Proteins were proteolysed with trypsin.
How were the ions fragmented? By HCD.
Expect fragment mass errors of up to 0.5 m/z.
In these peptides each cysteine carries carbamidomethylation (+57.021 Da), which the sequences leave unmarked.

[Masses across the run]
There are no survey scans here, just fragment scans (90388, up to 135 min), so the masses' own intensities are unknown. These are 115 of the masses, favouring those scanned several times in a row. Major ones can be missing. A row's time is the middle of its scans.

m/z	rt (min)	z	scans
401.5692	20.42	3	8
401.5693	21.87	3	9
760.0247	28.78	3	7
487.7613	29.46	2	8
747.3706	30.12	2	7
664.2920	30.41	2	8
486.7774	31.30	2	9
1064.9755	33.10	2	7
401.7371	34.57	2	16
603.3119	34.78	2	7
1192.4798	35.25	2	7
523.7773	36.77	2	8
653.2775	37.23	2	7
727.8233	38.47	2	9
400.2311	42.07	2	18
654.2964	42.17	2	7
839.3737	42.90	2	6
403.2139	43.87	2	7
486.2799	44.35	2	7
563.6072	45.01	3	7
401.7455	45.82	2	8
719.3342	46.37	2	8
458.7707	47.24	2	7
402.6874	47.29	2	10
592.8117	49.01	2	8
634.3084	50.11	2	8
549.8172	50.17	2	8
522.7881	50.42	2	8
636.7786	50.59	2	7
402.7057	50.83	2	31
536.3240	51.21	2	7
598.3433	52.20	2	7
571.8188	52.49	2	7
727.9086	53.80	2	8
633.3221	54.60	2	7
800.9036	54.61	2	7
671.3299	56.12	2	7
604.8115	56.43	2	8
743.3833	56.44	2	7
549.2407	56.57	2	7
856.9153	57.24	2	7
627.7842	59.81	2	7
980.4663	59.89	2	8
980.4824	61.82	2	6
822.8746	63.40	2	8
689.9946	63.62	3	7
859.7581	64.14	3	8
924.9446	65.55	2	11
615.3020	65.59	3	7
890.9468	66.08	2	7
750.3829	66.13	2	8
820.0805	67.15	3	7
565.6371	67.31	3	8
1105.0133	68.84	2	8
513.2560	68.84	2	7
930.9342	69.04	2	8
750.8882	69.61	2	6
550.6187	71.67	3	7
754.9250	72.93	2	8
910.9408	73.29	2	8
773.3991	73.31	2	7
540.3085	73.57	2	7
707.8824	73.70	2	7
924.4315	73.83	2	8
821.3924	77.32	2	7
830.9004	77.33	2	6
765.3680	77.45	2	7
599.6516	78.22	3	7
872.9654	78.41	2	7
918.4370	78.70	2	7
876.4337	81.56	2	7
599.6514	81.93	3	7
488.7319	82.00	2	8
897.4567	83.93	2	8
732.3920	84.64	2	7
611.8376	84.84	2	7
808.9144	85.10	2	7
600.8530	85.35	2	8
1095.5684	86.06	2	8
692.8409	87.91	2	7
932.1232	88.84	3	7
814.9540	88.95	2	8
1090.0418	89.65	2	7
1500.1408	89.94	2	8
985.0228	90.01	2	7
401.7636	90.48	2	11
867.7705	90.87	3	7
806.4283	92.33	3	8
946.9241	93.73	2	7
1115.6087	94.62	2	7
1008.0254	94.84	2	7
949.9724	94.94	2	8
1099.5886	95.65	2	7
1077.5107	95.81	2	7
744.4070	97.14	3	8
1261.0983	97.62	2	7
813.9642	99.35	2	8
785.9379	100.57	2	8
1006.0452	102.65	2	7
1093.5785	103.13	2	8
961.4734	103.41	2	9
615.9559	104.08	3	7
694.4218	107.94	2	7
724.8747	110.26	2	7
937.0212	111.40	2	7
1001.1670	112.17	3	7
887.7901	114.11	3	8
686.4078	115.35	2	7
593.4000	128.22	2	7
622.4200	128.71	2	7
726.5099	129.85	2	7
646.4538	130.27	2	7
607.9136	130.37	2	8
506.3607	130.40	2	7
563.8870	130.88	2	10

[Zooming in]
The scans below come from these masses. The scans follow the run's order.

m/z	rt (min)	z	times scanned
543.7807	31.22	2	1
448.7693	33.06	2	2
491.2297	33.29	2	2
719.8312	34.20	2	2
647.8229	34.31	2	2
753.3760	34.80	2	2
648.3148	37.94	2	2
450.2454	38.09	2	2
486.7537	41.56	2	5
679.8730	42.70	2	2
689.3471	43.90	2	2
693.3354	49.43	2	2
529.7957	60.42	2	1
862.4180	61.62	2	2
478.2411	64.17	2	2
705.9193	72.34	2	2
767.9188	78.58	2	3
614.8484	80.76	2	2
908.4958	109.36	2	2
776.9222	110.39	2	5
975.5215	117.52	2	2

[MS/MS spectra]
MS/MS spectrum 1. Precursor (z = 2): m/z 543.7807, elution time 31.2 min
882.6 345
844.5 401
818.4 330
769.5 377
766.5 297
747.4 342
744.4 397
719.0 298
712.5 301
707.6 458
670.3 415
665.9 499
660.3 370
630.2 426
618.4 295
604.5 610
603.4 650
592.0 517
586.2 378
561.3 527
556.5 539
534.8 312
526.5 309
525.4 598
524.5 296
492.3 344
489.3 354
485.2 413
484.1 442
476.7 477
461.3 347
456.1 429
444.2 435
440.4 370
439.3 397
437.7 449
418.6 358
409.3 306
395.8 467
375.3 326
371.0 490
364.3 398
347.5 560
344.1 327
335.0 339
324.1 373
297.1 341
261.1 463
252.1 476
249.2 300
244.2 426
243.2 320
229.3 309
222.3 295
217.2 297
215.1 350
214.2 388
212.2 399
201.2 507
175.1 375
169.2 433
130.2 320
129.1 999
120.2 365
Explained peaks: y6 603.4; b3 371.0; b4 484.1; y8 844.5; y1 175.1; y5 489.3; b2 243.2; precursor-H2O++ 534.8
Best candidate: LEQLNAGEGR [0.90]

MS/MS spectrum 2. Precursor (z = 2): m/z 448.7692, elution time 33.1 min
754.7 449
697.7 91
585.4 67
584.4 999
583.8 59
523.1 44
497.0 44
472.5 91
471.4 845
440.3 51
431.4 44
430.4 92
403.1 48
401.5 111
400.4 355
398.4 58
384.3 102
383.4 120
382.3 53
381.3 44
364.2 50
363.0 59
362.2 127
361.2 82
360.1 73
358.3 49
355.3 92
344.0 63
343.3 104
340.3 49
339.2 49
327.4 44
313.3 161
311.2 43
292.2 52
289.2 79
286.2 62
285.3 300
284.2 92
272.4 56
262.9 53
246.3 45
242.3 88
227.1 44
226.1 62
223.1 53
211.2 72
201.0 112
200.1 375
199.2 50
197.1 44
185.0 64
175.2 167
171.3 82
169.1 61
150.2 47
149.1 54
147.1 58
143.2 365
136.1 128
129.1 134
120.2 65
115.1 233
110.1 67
Explained peaks: y5 584.4; y4 471.4; y7 754.7; b3 200.1; b2 143.2; y3 400.4; y2-H2O or a4 285.3; a2 115.1; y1 175.2; b4 313.3; y3-NH3 383.4; y3 iso1 401.5; y4 iso1 472.5; y6 697.7; y5 iso1 585.4; a5 398.4; y3-H2O 382.3
Best candidate: AAGLIAPQR [0.99]

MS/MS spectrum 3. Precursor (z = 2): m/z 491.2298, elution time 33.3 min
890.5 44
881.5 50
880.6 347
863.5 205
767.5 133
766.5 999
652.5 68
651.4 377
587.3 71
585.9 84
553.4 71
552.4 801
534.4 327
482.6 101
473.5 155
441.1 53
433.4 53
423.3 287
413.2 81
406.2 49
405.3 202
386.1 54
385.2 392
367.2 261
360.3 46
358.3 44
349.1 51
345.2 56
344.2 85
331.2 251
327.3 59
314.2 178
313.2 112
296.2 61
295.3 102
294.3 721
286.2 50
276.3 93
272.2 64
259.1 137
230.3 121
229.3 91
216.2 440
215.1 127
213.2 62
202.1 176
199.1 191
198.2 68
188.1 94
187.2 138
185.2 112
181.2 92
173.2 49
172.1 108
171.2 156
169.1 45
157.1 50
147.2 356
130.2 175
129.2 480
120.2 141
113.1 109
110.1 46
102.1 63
Explained peaks: y6 766.5; y4 552.4; y2 294.3; y1-H2O 129.2; b2 216.2; y5 651.4; y1 147.2; y7 880.6; y3 423.3; b3 331.2; y7-NH3 863.5; y3-H2O 405.3; b2-NH3 199.1; b3-NH3 314.2; Imm-F 120.2; y6 iso1 767.5; b3-H2O 313.2; y2-H2O 276.3; b4-NH3 413.2; y4 iso1 553.4; y5 iso1 652.5; b2-H2O 198.2; y7 iso1 881.5
Best candidate: TNDVEEFK [0.99]

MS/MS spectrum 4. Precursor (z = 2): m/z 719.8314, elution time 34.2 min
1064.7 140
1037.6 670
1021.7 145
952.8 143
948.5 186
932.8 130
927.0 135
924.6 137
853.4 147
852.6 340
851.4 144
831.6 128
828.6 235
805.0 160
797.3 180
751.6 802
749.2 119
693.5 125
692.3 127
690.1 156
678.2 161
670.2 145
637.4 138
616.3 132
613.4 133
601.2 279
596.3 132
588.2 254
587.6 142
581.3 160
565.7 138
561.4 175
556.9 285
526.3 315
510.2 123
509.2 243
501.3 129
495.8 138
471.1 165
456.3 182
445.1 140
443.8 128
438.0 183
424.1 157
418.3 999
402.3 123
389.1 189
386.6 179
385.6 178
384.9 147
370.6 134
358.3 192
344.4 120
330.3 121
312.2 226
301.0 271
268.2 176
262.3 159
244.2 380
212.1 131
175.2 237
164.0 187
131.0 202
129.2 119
Explained peaks: y4 418.3; y7 751.6; y10 1037.6; y8 852.6; y1 175.2; y5 581.3; y8 iso1 853.4; b10 1021.7; b4 402.3
Best candidate: TGDQGQTGLYGADR [0.90]

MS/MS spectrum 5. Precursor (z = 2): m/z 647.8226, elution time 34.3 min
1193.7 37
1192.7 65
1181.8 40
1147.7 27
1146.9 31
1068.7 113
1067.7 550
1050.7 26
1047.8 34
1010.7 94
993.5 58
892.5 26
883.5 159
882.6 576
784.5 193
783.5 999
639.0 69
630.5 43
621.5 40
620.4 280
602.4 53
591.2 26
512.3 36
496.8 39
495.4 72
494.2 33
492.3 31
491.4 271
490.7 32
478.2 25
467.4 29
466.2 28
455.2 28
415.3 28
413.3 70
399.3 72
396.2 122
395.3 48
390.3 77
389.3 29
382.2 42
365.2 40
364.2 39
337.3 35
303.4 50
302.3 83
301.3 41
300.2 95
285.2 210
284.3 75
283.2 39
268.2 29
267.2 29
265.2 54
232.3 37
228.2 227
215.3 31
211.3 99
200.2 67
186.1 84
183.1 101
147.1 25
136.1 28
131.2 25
Explained peaks: y7 783.5; y8 882.6; y10 1067.7; y6 620.4; y5 491.4; b2 228.2; b3 285.2; y7 iso1 784.5; y8 iso1 883.5; b4-NH3 396.2; y10 iso1 1068.7; b2-NH3 211.3; y9 1010.7; y4 390.3; b5-NH3 495.4; b4 413.3; precursor-H2O++ 639.0; a2 200.2; y9-NH3 993.5; y6-H2O 602.4; b4-H2O 395.3; y6 iso1 621.5; y11 1181.8; y2 232.3; b5 512.3; y5 iso1 492.3; y2-NH3 215.3; b3-NH3 268.2; b3-H2O 267.2; y10-NH3 1050.7
Best candidate: LNGQVYETSAGR [0.99]

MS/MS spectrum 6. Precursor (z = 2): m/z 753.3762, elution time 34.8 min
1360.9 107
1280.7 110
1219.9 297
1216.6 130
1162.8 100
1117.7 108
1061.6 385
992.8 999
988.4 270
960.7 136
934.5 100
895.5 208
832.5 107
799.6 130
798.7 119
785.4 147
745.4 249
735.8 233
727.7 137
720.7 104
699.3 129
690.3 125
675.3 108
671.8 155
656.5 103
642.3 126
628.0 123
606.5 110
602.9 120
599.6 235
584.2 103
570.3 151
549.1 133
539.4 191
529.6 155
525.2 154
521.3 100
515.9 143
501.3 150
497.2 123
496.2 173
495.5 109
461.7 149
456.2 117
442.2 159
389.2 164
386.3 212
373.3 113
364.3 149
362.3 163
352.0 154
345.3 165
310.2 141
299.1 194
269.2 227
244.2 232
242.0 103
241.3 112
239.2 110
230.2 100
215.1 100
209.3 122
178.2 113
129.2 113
Explained peaks: y10 1061.6; b4-H2O 269.2; y4-H2O 442.2; b9-H2O 785.4; y9 960.7; b2 or y1-H2O 129.2; b8 675.3; y11 1162.8
Best candidate: GASAGTTEQGADVTIK [0.90]

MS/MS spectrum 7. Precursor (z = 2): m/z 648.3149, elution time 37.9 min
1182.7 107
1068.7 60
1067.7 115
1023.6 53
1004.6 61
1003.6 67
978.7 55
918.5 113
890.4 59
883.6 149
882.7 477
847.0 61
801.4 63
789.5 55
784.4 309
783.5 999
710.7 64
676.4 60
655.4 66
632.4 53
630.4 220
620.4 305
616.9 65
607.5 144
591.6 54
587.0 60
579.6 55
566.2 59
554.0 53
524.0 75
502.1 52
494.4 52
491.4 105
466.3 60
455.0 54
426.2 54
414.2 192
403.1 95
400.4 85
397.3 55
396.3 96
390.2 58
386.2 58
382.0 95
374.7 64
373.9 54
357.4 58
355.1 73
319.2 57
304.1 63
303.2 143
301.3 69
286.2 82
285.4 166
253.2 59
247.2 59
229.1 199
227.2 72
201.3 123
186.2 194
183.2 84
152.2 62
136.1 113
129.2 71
Compared with scan 5, this peptide measures about 0.98 Da heavier. Shared peaks include scan 5's y4, y5, y6, y7, y8 and y10.
Explained peaks: y7 783.5; y8 882.7; y7 iso1 784.4; y6 620.4; b2 229.1; b4 414.2; y3-H2O 285.4; y8 iso1 883.6; y3 303.2; a2 201.3; y10 1067.7; Imm-Y 136.1; y11 1182.7; y5 491.4; b4-H2O 396.3; y10 iso1 1068.7; b6 676.4; a4 386.2; y4 390.2
Best candidate: LN(+0.98)GQVYETSAGR [0.98]

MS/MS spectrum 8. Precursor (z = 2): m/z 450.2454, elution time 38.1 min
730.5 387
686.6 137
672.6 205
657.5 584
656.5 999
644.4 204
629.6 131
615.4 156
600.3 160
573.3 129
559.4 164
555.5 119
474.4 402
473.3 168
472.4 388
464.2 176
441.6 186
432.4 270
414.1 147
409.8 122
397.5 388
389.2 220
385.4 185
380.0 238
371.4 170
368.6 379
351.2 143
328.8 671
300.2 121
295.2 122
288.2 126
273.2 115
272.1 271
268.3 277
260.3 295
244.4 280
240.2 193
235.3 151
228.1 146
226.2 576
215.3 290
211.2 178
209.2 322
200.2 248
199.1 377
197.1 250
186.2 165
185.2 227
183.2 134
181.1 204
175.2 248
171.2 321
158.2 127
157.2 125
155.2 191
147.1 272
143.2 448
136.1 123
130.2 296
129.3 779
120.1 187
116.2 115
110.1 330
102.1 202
Explained peaks: y6 656.5; y1-H2O 129.3; y6++ 328.8; b2-H2O 226.2; y2 260.3; b2 244.4; y1 147.1; y3 389.2; a1 102.1; y3-H2O 371.4
Best candidate: (+42.01)-SNVPAELK [0.90]

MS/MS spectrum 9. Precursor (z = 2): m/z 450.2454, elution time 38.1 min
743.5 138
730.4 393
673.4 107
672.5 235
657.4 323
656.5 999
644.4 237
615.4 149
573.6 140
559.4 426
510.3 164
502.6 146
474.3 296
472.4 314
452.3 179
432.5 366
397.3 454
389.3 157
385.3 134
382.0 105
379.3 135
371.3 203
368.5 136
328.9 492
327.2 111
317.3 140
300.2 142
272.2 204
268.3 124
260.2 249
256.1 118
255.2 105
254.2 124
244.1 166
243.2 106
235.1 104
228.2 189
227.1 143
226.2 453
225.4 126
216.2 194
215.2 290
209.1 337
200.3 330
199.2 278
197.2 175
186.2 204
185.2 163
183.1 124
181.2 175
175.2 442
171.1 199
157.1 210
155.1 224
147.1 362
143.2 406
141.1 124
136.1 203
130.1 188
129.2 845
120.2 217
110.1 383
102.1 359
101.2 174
The same precursor as scan 8 and at about the same time. Recurring here: scan 8's b2, y1, y2, y3, y6 and y6++.
Explained peaks: y6 656.5; y1-H2O 129.2; y6++ 328.9; b2-H2O 226.2; y1 147.1; a1 102.1; y6 iso1 657.4; y2 260.2; b2 244.1; y3 389.3; y2-NH3 243.2
Best candidate: (+42.01)-SNVPAELK [0.95]

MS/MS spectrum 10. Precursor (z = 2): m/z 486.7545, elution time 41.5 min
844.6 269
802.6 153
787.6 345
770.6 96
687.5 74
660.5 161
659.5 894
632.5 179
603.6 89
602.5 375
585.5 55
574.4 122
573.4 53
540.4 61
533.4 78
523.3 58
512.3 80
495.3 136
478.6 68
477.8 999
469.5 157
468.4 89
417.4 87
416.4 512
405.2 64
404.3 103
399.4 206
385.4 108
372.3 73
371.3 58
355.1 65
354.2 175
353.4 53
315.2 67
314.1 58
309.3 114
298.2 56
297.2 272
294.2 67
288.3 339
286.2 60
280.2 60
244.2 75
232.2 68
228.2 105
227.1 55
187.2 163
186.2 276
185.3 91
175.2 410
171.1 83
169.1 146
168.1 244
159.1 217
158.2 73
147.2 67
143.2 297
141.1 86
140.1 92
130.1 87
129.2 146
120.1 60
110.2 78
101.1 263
Explained peaks: precursor-H2O++ 477.8; y5 659.5; y3 416.4; y1 175.2; y4 602.5; y6 787.6; y2 288.3; b2 186.2; b3-NH3 297.2; y7 844.6; a1 101.1; Imm-W 159.1; y3-NH3 399.4; b4-NH3 354.2; y5 iso1 660.5; y4 iso1 603.6; y3 iso1 417.4; b5-NH3 540.4; a3 286.2; b3 314.1; b4 371.3; y4-NH3 585.5; b4-H2O 353.4
Best candidate: QGQGWQLR [0.99]

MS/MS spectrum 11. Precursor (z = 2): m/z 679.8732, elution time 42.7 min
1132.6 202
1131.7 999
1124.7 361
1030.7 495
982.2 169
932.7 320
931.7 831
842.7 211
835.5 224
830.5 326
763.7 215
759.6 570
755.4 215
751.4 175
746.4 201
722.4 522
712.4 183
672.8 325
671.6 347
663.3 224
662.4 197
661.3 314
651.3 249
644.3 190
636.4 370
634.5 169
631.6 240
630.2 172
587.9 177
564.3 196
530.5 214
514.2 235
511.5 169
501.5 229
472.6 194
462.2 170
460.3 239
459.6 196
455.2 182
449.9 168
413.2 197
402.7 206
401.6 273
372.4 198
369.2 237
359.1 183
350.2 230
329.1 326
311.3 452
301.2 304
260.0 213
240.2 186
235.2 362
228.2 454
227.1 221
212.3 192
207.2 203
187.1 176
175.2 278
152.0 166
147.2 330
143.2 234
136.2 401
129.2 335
Explained peaks: y11 1131.7; y9 931.7; y7 759.6; y10 1030.7; b2 228.2; b3-H2O 311.3; y8 830.5; b3 329.1; y9 iso1 932.7; a3 301.2; y1 175.2; y6 631.6; a5 501.5; y5 530.5; y11 iso1 1132.6; y4 459.6; b5-H2O 511.5
Best candidate: VQTVTAQTALGNR [0.99]

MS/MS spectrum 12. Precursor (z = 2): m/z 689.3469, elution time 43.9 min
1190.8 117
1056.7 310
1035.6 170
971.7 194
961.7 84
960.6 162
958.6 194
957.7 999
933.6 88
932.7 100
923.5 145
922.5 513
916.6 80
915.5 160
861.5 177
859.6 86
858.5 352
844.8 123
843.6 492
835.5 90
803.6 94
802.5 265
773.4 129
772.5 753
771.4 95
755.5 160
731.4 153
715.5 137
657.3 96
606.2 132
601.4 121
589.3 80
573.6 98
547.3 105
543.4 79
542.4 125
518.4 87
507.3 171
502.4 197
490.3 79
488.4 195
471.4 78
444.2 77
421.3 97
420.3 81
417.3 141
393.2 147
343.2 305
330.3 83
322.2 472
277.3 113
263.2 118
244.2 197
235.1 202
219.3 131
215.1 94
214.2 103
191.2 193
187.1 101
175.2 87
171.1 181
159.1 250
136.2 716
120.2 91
Explained peaks: y9 957.7; y7 772.5; Imm-Y 136.2; y8 843.6; b3 322.2; y10 1056.7; b2 159.1; y4 488.4; y9 iso1 958.6; a5 507.3; y7-NH3 755.5; a4 393.2; y3 417.3; y6 715.5; y7 iso1 773.4; y5 601.4; b4 421.3; y1 175.2; b5-NH3 518.4; b6-NH3 589.3; y4-NH3 471.4
Best candidate: SAYVNAGNLANQR [0.99]

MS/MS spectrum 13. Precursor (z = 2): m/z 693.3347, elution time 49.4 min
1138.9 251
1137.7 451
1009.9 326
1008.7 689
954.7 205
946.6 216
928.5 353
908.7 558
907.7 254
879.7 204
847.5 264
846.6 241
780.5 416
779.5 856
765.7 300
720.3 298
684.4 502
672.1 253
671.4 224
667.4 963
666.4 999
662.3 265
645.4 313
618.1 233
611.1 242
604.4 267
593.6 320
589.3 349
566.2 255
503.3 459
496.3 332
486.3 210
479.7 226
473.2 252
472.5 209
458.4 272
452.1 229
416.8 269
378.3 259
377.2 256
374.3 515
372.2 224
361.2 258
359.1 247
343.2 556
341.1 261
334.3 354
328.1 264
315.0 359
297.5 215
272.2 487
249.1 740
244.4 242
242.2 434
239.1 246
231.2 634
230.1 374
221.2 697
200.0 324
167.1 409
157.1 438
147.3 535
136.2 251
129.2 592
Explained peaks: y5 666.4; y6 779.5; b2 249.1; a2 221.2; y8 1008.7; b2-H2O 231.2; y1-H2O 129.2; y1 147.3; y3 374.3; precursor-H2O++ 684.4; y4 503.3; y9 1137.7; y2-H2O 242.2; y6 iso1 780.5; b5-H2O 589.3; y8 iso1 1009.9; b6 720.3; b3 378.3; b3-NH3 361.2; Imm-Y 136.2; y4-NH3 486.3
Best candidate: M(+15.99)TETQIYENIK [0.99]

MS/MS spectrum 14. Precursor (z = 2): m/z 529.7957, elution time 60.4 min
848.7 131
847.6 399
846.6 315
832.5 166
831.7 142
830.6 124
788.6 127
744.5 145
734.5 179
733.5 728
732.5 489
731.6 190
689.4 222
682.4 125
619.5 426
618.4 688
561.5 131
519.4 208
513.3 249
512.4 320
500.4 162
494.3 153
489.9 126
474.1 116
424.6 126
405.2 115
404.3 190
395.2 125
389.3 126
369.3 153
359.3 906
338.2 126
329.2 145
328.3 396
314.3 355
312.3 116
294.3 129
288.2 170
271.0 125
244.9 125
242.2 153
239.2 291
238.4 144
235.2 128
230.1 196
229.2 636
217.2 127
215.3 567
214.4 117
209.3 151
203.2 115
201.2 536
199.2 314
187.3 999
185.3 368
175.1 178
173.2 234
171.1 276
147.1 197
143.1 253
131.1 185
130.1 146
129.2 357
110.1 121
Explained peaks: y6 618.4; b2 229.2; a2 201.2; b3 328.3; y5 519.4; y7 731.6; y4 404.3; y1 175.1; y8 830.6
Best candidate: DLVIVDTAGR [0.99]

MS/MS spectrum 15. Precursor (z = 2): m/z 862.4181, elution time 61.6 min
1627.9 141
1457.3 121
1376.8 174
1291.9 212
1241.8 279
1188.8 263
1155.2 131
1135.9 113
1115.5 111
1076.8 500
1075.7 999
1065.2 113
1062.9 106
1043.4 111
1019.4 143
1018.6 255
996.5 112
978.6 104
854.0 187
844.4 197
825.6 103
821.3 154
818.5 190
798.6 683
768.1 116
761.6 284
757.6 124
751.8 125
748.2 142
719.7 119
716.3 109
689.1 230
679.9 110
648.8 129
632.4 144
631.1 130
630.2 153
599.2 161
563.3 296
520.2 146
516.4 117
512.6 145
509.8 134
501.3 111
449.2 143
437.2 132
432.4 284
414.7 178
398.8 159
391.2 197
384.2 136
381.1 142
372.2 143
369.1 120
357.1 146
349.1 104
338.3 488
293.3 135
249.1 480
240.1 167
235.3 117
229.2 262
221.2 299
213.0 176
Explained peaks: y10 1075.7; y10 iso1 1076.8; y2 338.3; y6 761.6; y11 1188.8; b2 229.2; y9 1018.6; y9 iso1 1019.4
Best candidate: VESGYIGGTVPNPDYR [0.90]

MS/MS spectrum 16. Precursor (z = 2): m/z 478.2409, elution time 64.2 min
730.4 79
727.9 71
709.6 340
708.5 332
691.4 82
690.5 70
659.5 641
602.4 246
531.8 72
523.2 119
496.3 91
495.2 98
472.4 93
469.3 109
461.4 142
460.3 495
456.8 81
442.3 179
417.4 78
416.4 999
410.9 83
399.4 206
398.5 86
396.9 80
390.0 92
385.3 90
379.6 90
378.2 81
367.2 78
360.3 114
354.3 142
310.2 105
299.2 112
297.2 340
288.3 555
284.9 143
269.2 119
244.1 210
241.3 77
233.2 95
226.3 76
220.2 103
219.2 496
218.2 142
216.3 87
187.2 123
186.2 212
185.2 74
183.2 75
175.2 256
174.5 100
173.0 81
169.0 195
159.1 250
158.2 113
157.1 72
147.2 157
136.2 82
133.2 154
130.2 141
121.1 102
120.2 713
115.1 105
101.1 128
Against scan 10, this peptide measures about 17.03 Da lighter. Recurring here: that scan's y1, y2, y3, y4 and y5. Shifted by that mass: that scan's b2 to 169.0, b3 to 297.2, b4 to 354.3.
Explained peaks: y3 416.4; y5 659.5; y2 288.3; b3 297.2; y1 175.2; Imm-W 159.1; y4 602.4; b2 169.0; b4 354.3; b5-NH3 523.2; a3 269.2; y1-NH3 158.2; precursor-H2O++ 469.3; y3 iso1 417.4
Best candidate: (-17.03)-QGQGWQLR [0.99]

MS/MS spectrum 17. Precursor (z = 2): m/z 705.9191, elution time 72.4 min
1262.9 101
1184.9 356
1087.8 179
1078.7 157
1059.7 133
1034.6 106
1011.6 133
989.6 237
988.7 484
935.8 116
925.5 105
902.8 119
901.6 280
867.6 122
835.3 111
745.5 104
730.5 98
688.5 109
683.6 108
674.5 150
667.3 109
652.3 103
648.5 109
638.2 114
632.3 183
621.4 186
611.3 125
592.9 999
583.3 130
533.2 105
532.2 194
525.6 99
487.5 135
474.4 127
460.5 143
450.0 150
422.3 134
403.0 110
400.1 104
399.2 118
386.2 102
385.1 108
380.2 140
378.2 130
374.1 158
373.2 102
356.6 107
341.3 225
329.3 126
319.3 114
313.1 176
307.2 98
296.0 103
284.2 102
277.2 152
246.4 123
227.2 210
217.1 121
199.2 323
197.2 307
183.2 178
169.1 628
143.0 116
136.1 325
Explained peaks: y12++ 592.9; y10 988.7; y12 1184.9; a2 199.2; y9 901.6; y10 iso1 989.6; b2 227.2; y11 1087.8; y4 460.5; y9 iso1 902.8; y7 730.5
Best candidate: LIPVSGNQAASLLK [0.99]

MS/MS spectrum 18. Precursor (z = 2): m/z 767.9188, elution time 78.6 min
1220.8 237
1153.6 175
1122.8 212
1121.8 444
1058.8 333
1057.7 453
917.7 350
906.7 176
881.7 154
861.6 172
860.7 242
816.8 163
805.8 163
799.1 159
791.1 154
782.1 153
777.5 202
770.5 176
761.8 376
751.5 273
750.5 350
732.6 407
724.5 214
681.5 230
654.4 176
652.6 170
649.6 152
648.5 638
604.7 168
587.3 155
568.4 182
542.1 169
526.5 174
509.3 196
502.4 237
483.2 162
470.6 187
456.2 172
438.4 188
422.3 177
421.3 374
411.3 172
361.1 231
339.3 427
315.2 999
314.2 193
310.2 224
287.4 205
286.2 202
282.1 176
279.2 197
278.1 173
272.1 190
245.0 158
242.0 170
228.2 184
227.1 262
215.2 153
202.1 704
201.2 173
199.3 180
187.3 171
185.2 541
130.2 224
Explained peaks: b3 315.2; b2 202.1; y5 648.5; b2-NH3 185.2; y10 1121.8; y6 761.8; y3-NH3 421.3; y8 917.7; y7 860.7; y11 1220.8; y2 310.2; y1-NH3 130.2; y13++ 724.5; y10 iso1 1122.8; a3 287.4; y3 438.4; y7 iso1 861.6; y5 iso1 649.6
Best candidate: SNLVGM(+15.99)GVLPLQYK [0.99]

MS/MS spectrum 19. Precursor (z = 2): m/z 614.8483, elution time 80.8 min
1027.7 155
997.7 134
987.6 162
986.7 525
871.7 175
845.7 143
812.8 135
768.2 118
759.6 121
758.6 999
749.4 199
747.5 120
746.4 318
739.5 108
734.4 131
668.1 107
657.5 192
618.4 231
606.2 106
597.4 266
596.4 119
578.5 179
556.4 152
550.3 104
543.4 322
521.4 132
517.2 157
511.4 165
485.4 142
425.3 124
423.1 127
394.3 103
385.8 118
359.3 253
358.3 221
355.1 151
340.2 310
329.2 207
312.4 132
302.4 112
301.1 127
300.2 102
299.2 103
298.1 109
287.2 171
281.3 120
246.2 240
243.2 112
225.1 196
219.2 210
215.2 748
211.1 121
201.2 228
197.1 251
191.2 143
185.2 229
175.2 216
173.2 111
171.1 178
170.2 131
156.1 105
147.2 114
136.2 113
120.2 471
Explained peaks: y7 758.6; a2 215.2; y9 986.7; y5 543.4; b3-H2O 340.2; y3 359.3; y2 246.2; b3 358.3; y1 175.2; b2-H2O 225.1; y6 657.5; y8 871.7; y9 iso1 987.6; y7 iso1 759.6; b2 243.2; b7-H2O 739.5; precursor-H2O++ 606.2
Best candidate: EIDITNALIAR [0.99]

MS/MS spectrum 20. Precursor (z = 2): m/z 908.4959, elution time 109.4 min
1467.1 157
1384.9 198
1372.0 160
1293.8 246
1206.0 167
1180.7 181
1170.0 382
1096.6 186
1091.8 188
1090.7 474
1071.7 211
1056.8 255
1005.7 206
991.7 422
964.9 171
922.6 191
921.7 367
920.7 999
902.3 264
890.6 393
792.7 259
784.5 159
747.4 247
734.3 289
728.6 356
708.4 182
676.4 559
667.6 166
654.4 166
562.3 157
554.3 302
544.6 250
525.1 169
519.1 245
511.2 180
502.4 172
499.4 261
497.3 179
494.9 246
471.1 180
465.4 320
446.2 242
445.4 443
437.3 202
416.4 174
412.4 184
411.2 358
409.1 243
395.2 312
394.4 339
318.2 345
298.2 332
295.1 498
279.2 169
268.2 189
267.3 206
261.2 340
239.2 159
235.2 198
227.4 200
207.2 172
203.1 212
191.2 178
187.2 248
Explained peaks: y4 445.4; y11 1170.0; y7 728.6; y2 261.2; y14++ 734.3; y10 1056.8; y5 544.6; b10-NH3 1071.7; b2 235.2; a2 207.2; b13 1372.0; y14 1467.1
Best candidate: AYDPSLLDNVALVALNK [0.99]

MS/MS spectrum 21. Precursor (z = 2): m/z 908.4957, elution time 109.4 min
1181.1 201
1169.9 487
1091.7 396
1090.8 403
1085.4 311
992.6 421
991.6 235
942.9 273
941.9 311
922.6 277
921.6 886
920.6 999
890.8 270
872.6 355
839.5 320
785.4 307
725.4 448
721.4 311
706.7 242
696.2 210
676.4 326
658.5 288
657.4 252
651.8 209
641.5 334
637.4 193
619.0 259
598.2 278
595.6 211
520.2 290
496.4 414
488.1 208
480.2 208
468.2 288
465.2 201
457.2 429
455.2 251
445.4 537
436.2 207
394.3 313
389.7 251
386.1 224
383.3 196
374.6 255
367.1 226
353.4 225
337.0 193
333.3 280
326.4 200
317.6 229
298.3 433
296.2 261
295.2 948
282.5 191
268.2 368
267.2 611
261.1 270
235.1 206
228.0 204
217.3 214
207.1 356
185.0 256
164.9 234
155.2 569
Same precursor as scan 20 and at about the same time. Shared peaks include that scan's b2, y2, y4 and y11.
Explained peaks: y4 445.4; y11 1169.9; a2 207.1; y9 941.9; y2 261.1; y3 374.6; y6 657.4; b2-H2O 217.3; b2 235.1
Best candidate: AYDPSLLDNVALVALNK [0.99]

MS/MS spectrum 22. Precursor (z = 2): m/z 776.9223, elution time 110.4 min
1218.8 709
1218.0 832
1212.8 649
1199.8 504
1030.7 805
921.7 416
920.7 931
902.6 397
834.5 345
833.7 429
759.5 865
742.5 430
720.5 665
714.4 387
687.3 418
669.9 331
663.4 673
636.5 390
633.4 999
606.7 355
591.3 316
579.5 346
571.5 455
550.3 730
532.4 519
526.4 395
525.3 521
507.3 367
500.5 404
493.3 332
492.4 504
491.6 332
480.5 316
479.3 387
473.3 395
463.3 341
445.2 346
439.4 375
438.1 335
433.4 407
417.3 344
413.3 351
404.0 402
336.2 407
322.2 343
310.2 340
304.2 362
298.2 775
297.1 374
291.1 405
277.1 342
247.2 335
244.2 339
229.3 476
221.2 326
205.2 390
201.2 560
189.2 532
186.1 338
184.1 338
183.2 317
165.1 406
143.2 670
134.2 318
Explained peaks: y6 633.4; b9 920.7; b5 550.3; b6 663.4; y7 720.5; a2 201.2; y2 189.2; b5-H2O 532.4; b2 229.3; y8 or b8 833.7; b9 iso1 921.7; y3 336.2; b4 479.3; y12++ 606.7
Best candidate: EVIHALGLSPAEFGL [0.99]

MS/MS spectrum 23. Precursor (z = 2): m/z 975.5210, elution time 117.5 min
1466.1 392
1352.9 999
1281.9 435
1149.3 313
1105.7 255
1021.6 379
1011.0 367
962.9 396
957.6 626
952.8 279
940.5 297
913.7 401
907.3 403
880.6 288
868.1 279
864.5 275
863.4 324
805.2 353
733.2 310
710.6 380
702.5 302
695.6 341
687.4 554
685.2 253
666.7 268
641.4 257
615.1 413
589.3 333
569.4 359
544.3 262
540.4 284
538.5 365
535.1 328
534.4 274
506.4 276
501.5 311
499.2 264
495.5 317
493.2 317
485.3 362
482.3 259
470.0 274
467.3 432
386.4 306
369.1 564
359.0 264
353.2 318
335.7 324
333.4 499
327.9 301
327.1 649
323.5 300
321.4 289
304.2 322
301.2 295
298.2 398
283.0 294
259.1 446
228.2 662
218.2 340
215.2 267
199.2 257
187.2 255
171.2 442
Explained peaks: y12 1352.9; b2 228.2; y3 333.4; y11 1281.9; y13 1466.1; b5 485.3; y2 218.2; a7 or y11++ 641.4
Best candidate: INVSAIAFNQMTTLLDAK [0.90]

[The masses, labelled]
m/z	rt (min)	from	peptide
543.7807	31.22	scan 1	LEQLNAGEGR
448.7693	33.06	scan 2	AAGLIAPQR
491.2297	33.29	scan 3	TNDVEEFK
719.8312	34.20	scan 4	TGDQGQTGLYGADR
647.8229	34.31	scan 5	LNGQVYETSAGR
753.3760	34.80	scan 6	GASAGTTEQGADVTIK
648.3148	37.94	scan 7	LN(+0.98)GQVYETSAGR
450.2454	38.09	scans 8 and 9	(+42.01)-SNVPAELK
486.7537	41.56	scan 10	QGQGWQLR
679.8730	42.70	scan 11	VQTVTAQTALGNR
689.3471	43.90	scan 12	SAYVNAGNLANQR
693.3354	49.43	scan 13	M(+15.99)TETQIYENIK
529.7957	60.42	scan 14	DLVIVDTAGR
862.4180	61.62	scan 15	VESGYIGGTVPNPDYR
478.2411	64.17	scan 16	(-17.03)-QGQGWQLR
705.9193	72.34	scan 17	LIPVSGNQAASLLK
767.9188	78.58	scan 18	SNLVGM(+15.99)GVLPLQYK
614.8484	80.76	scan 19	EIDITNALIAR
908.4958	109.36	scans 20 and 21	AYDPSLLDNVALVALNK
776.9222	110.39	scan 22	EVIHALGLSPAEFGL
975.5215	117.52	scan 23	INVSAIAFNQMTTLLDAK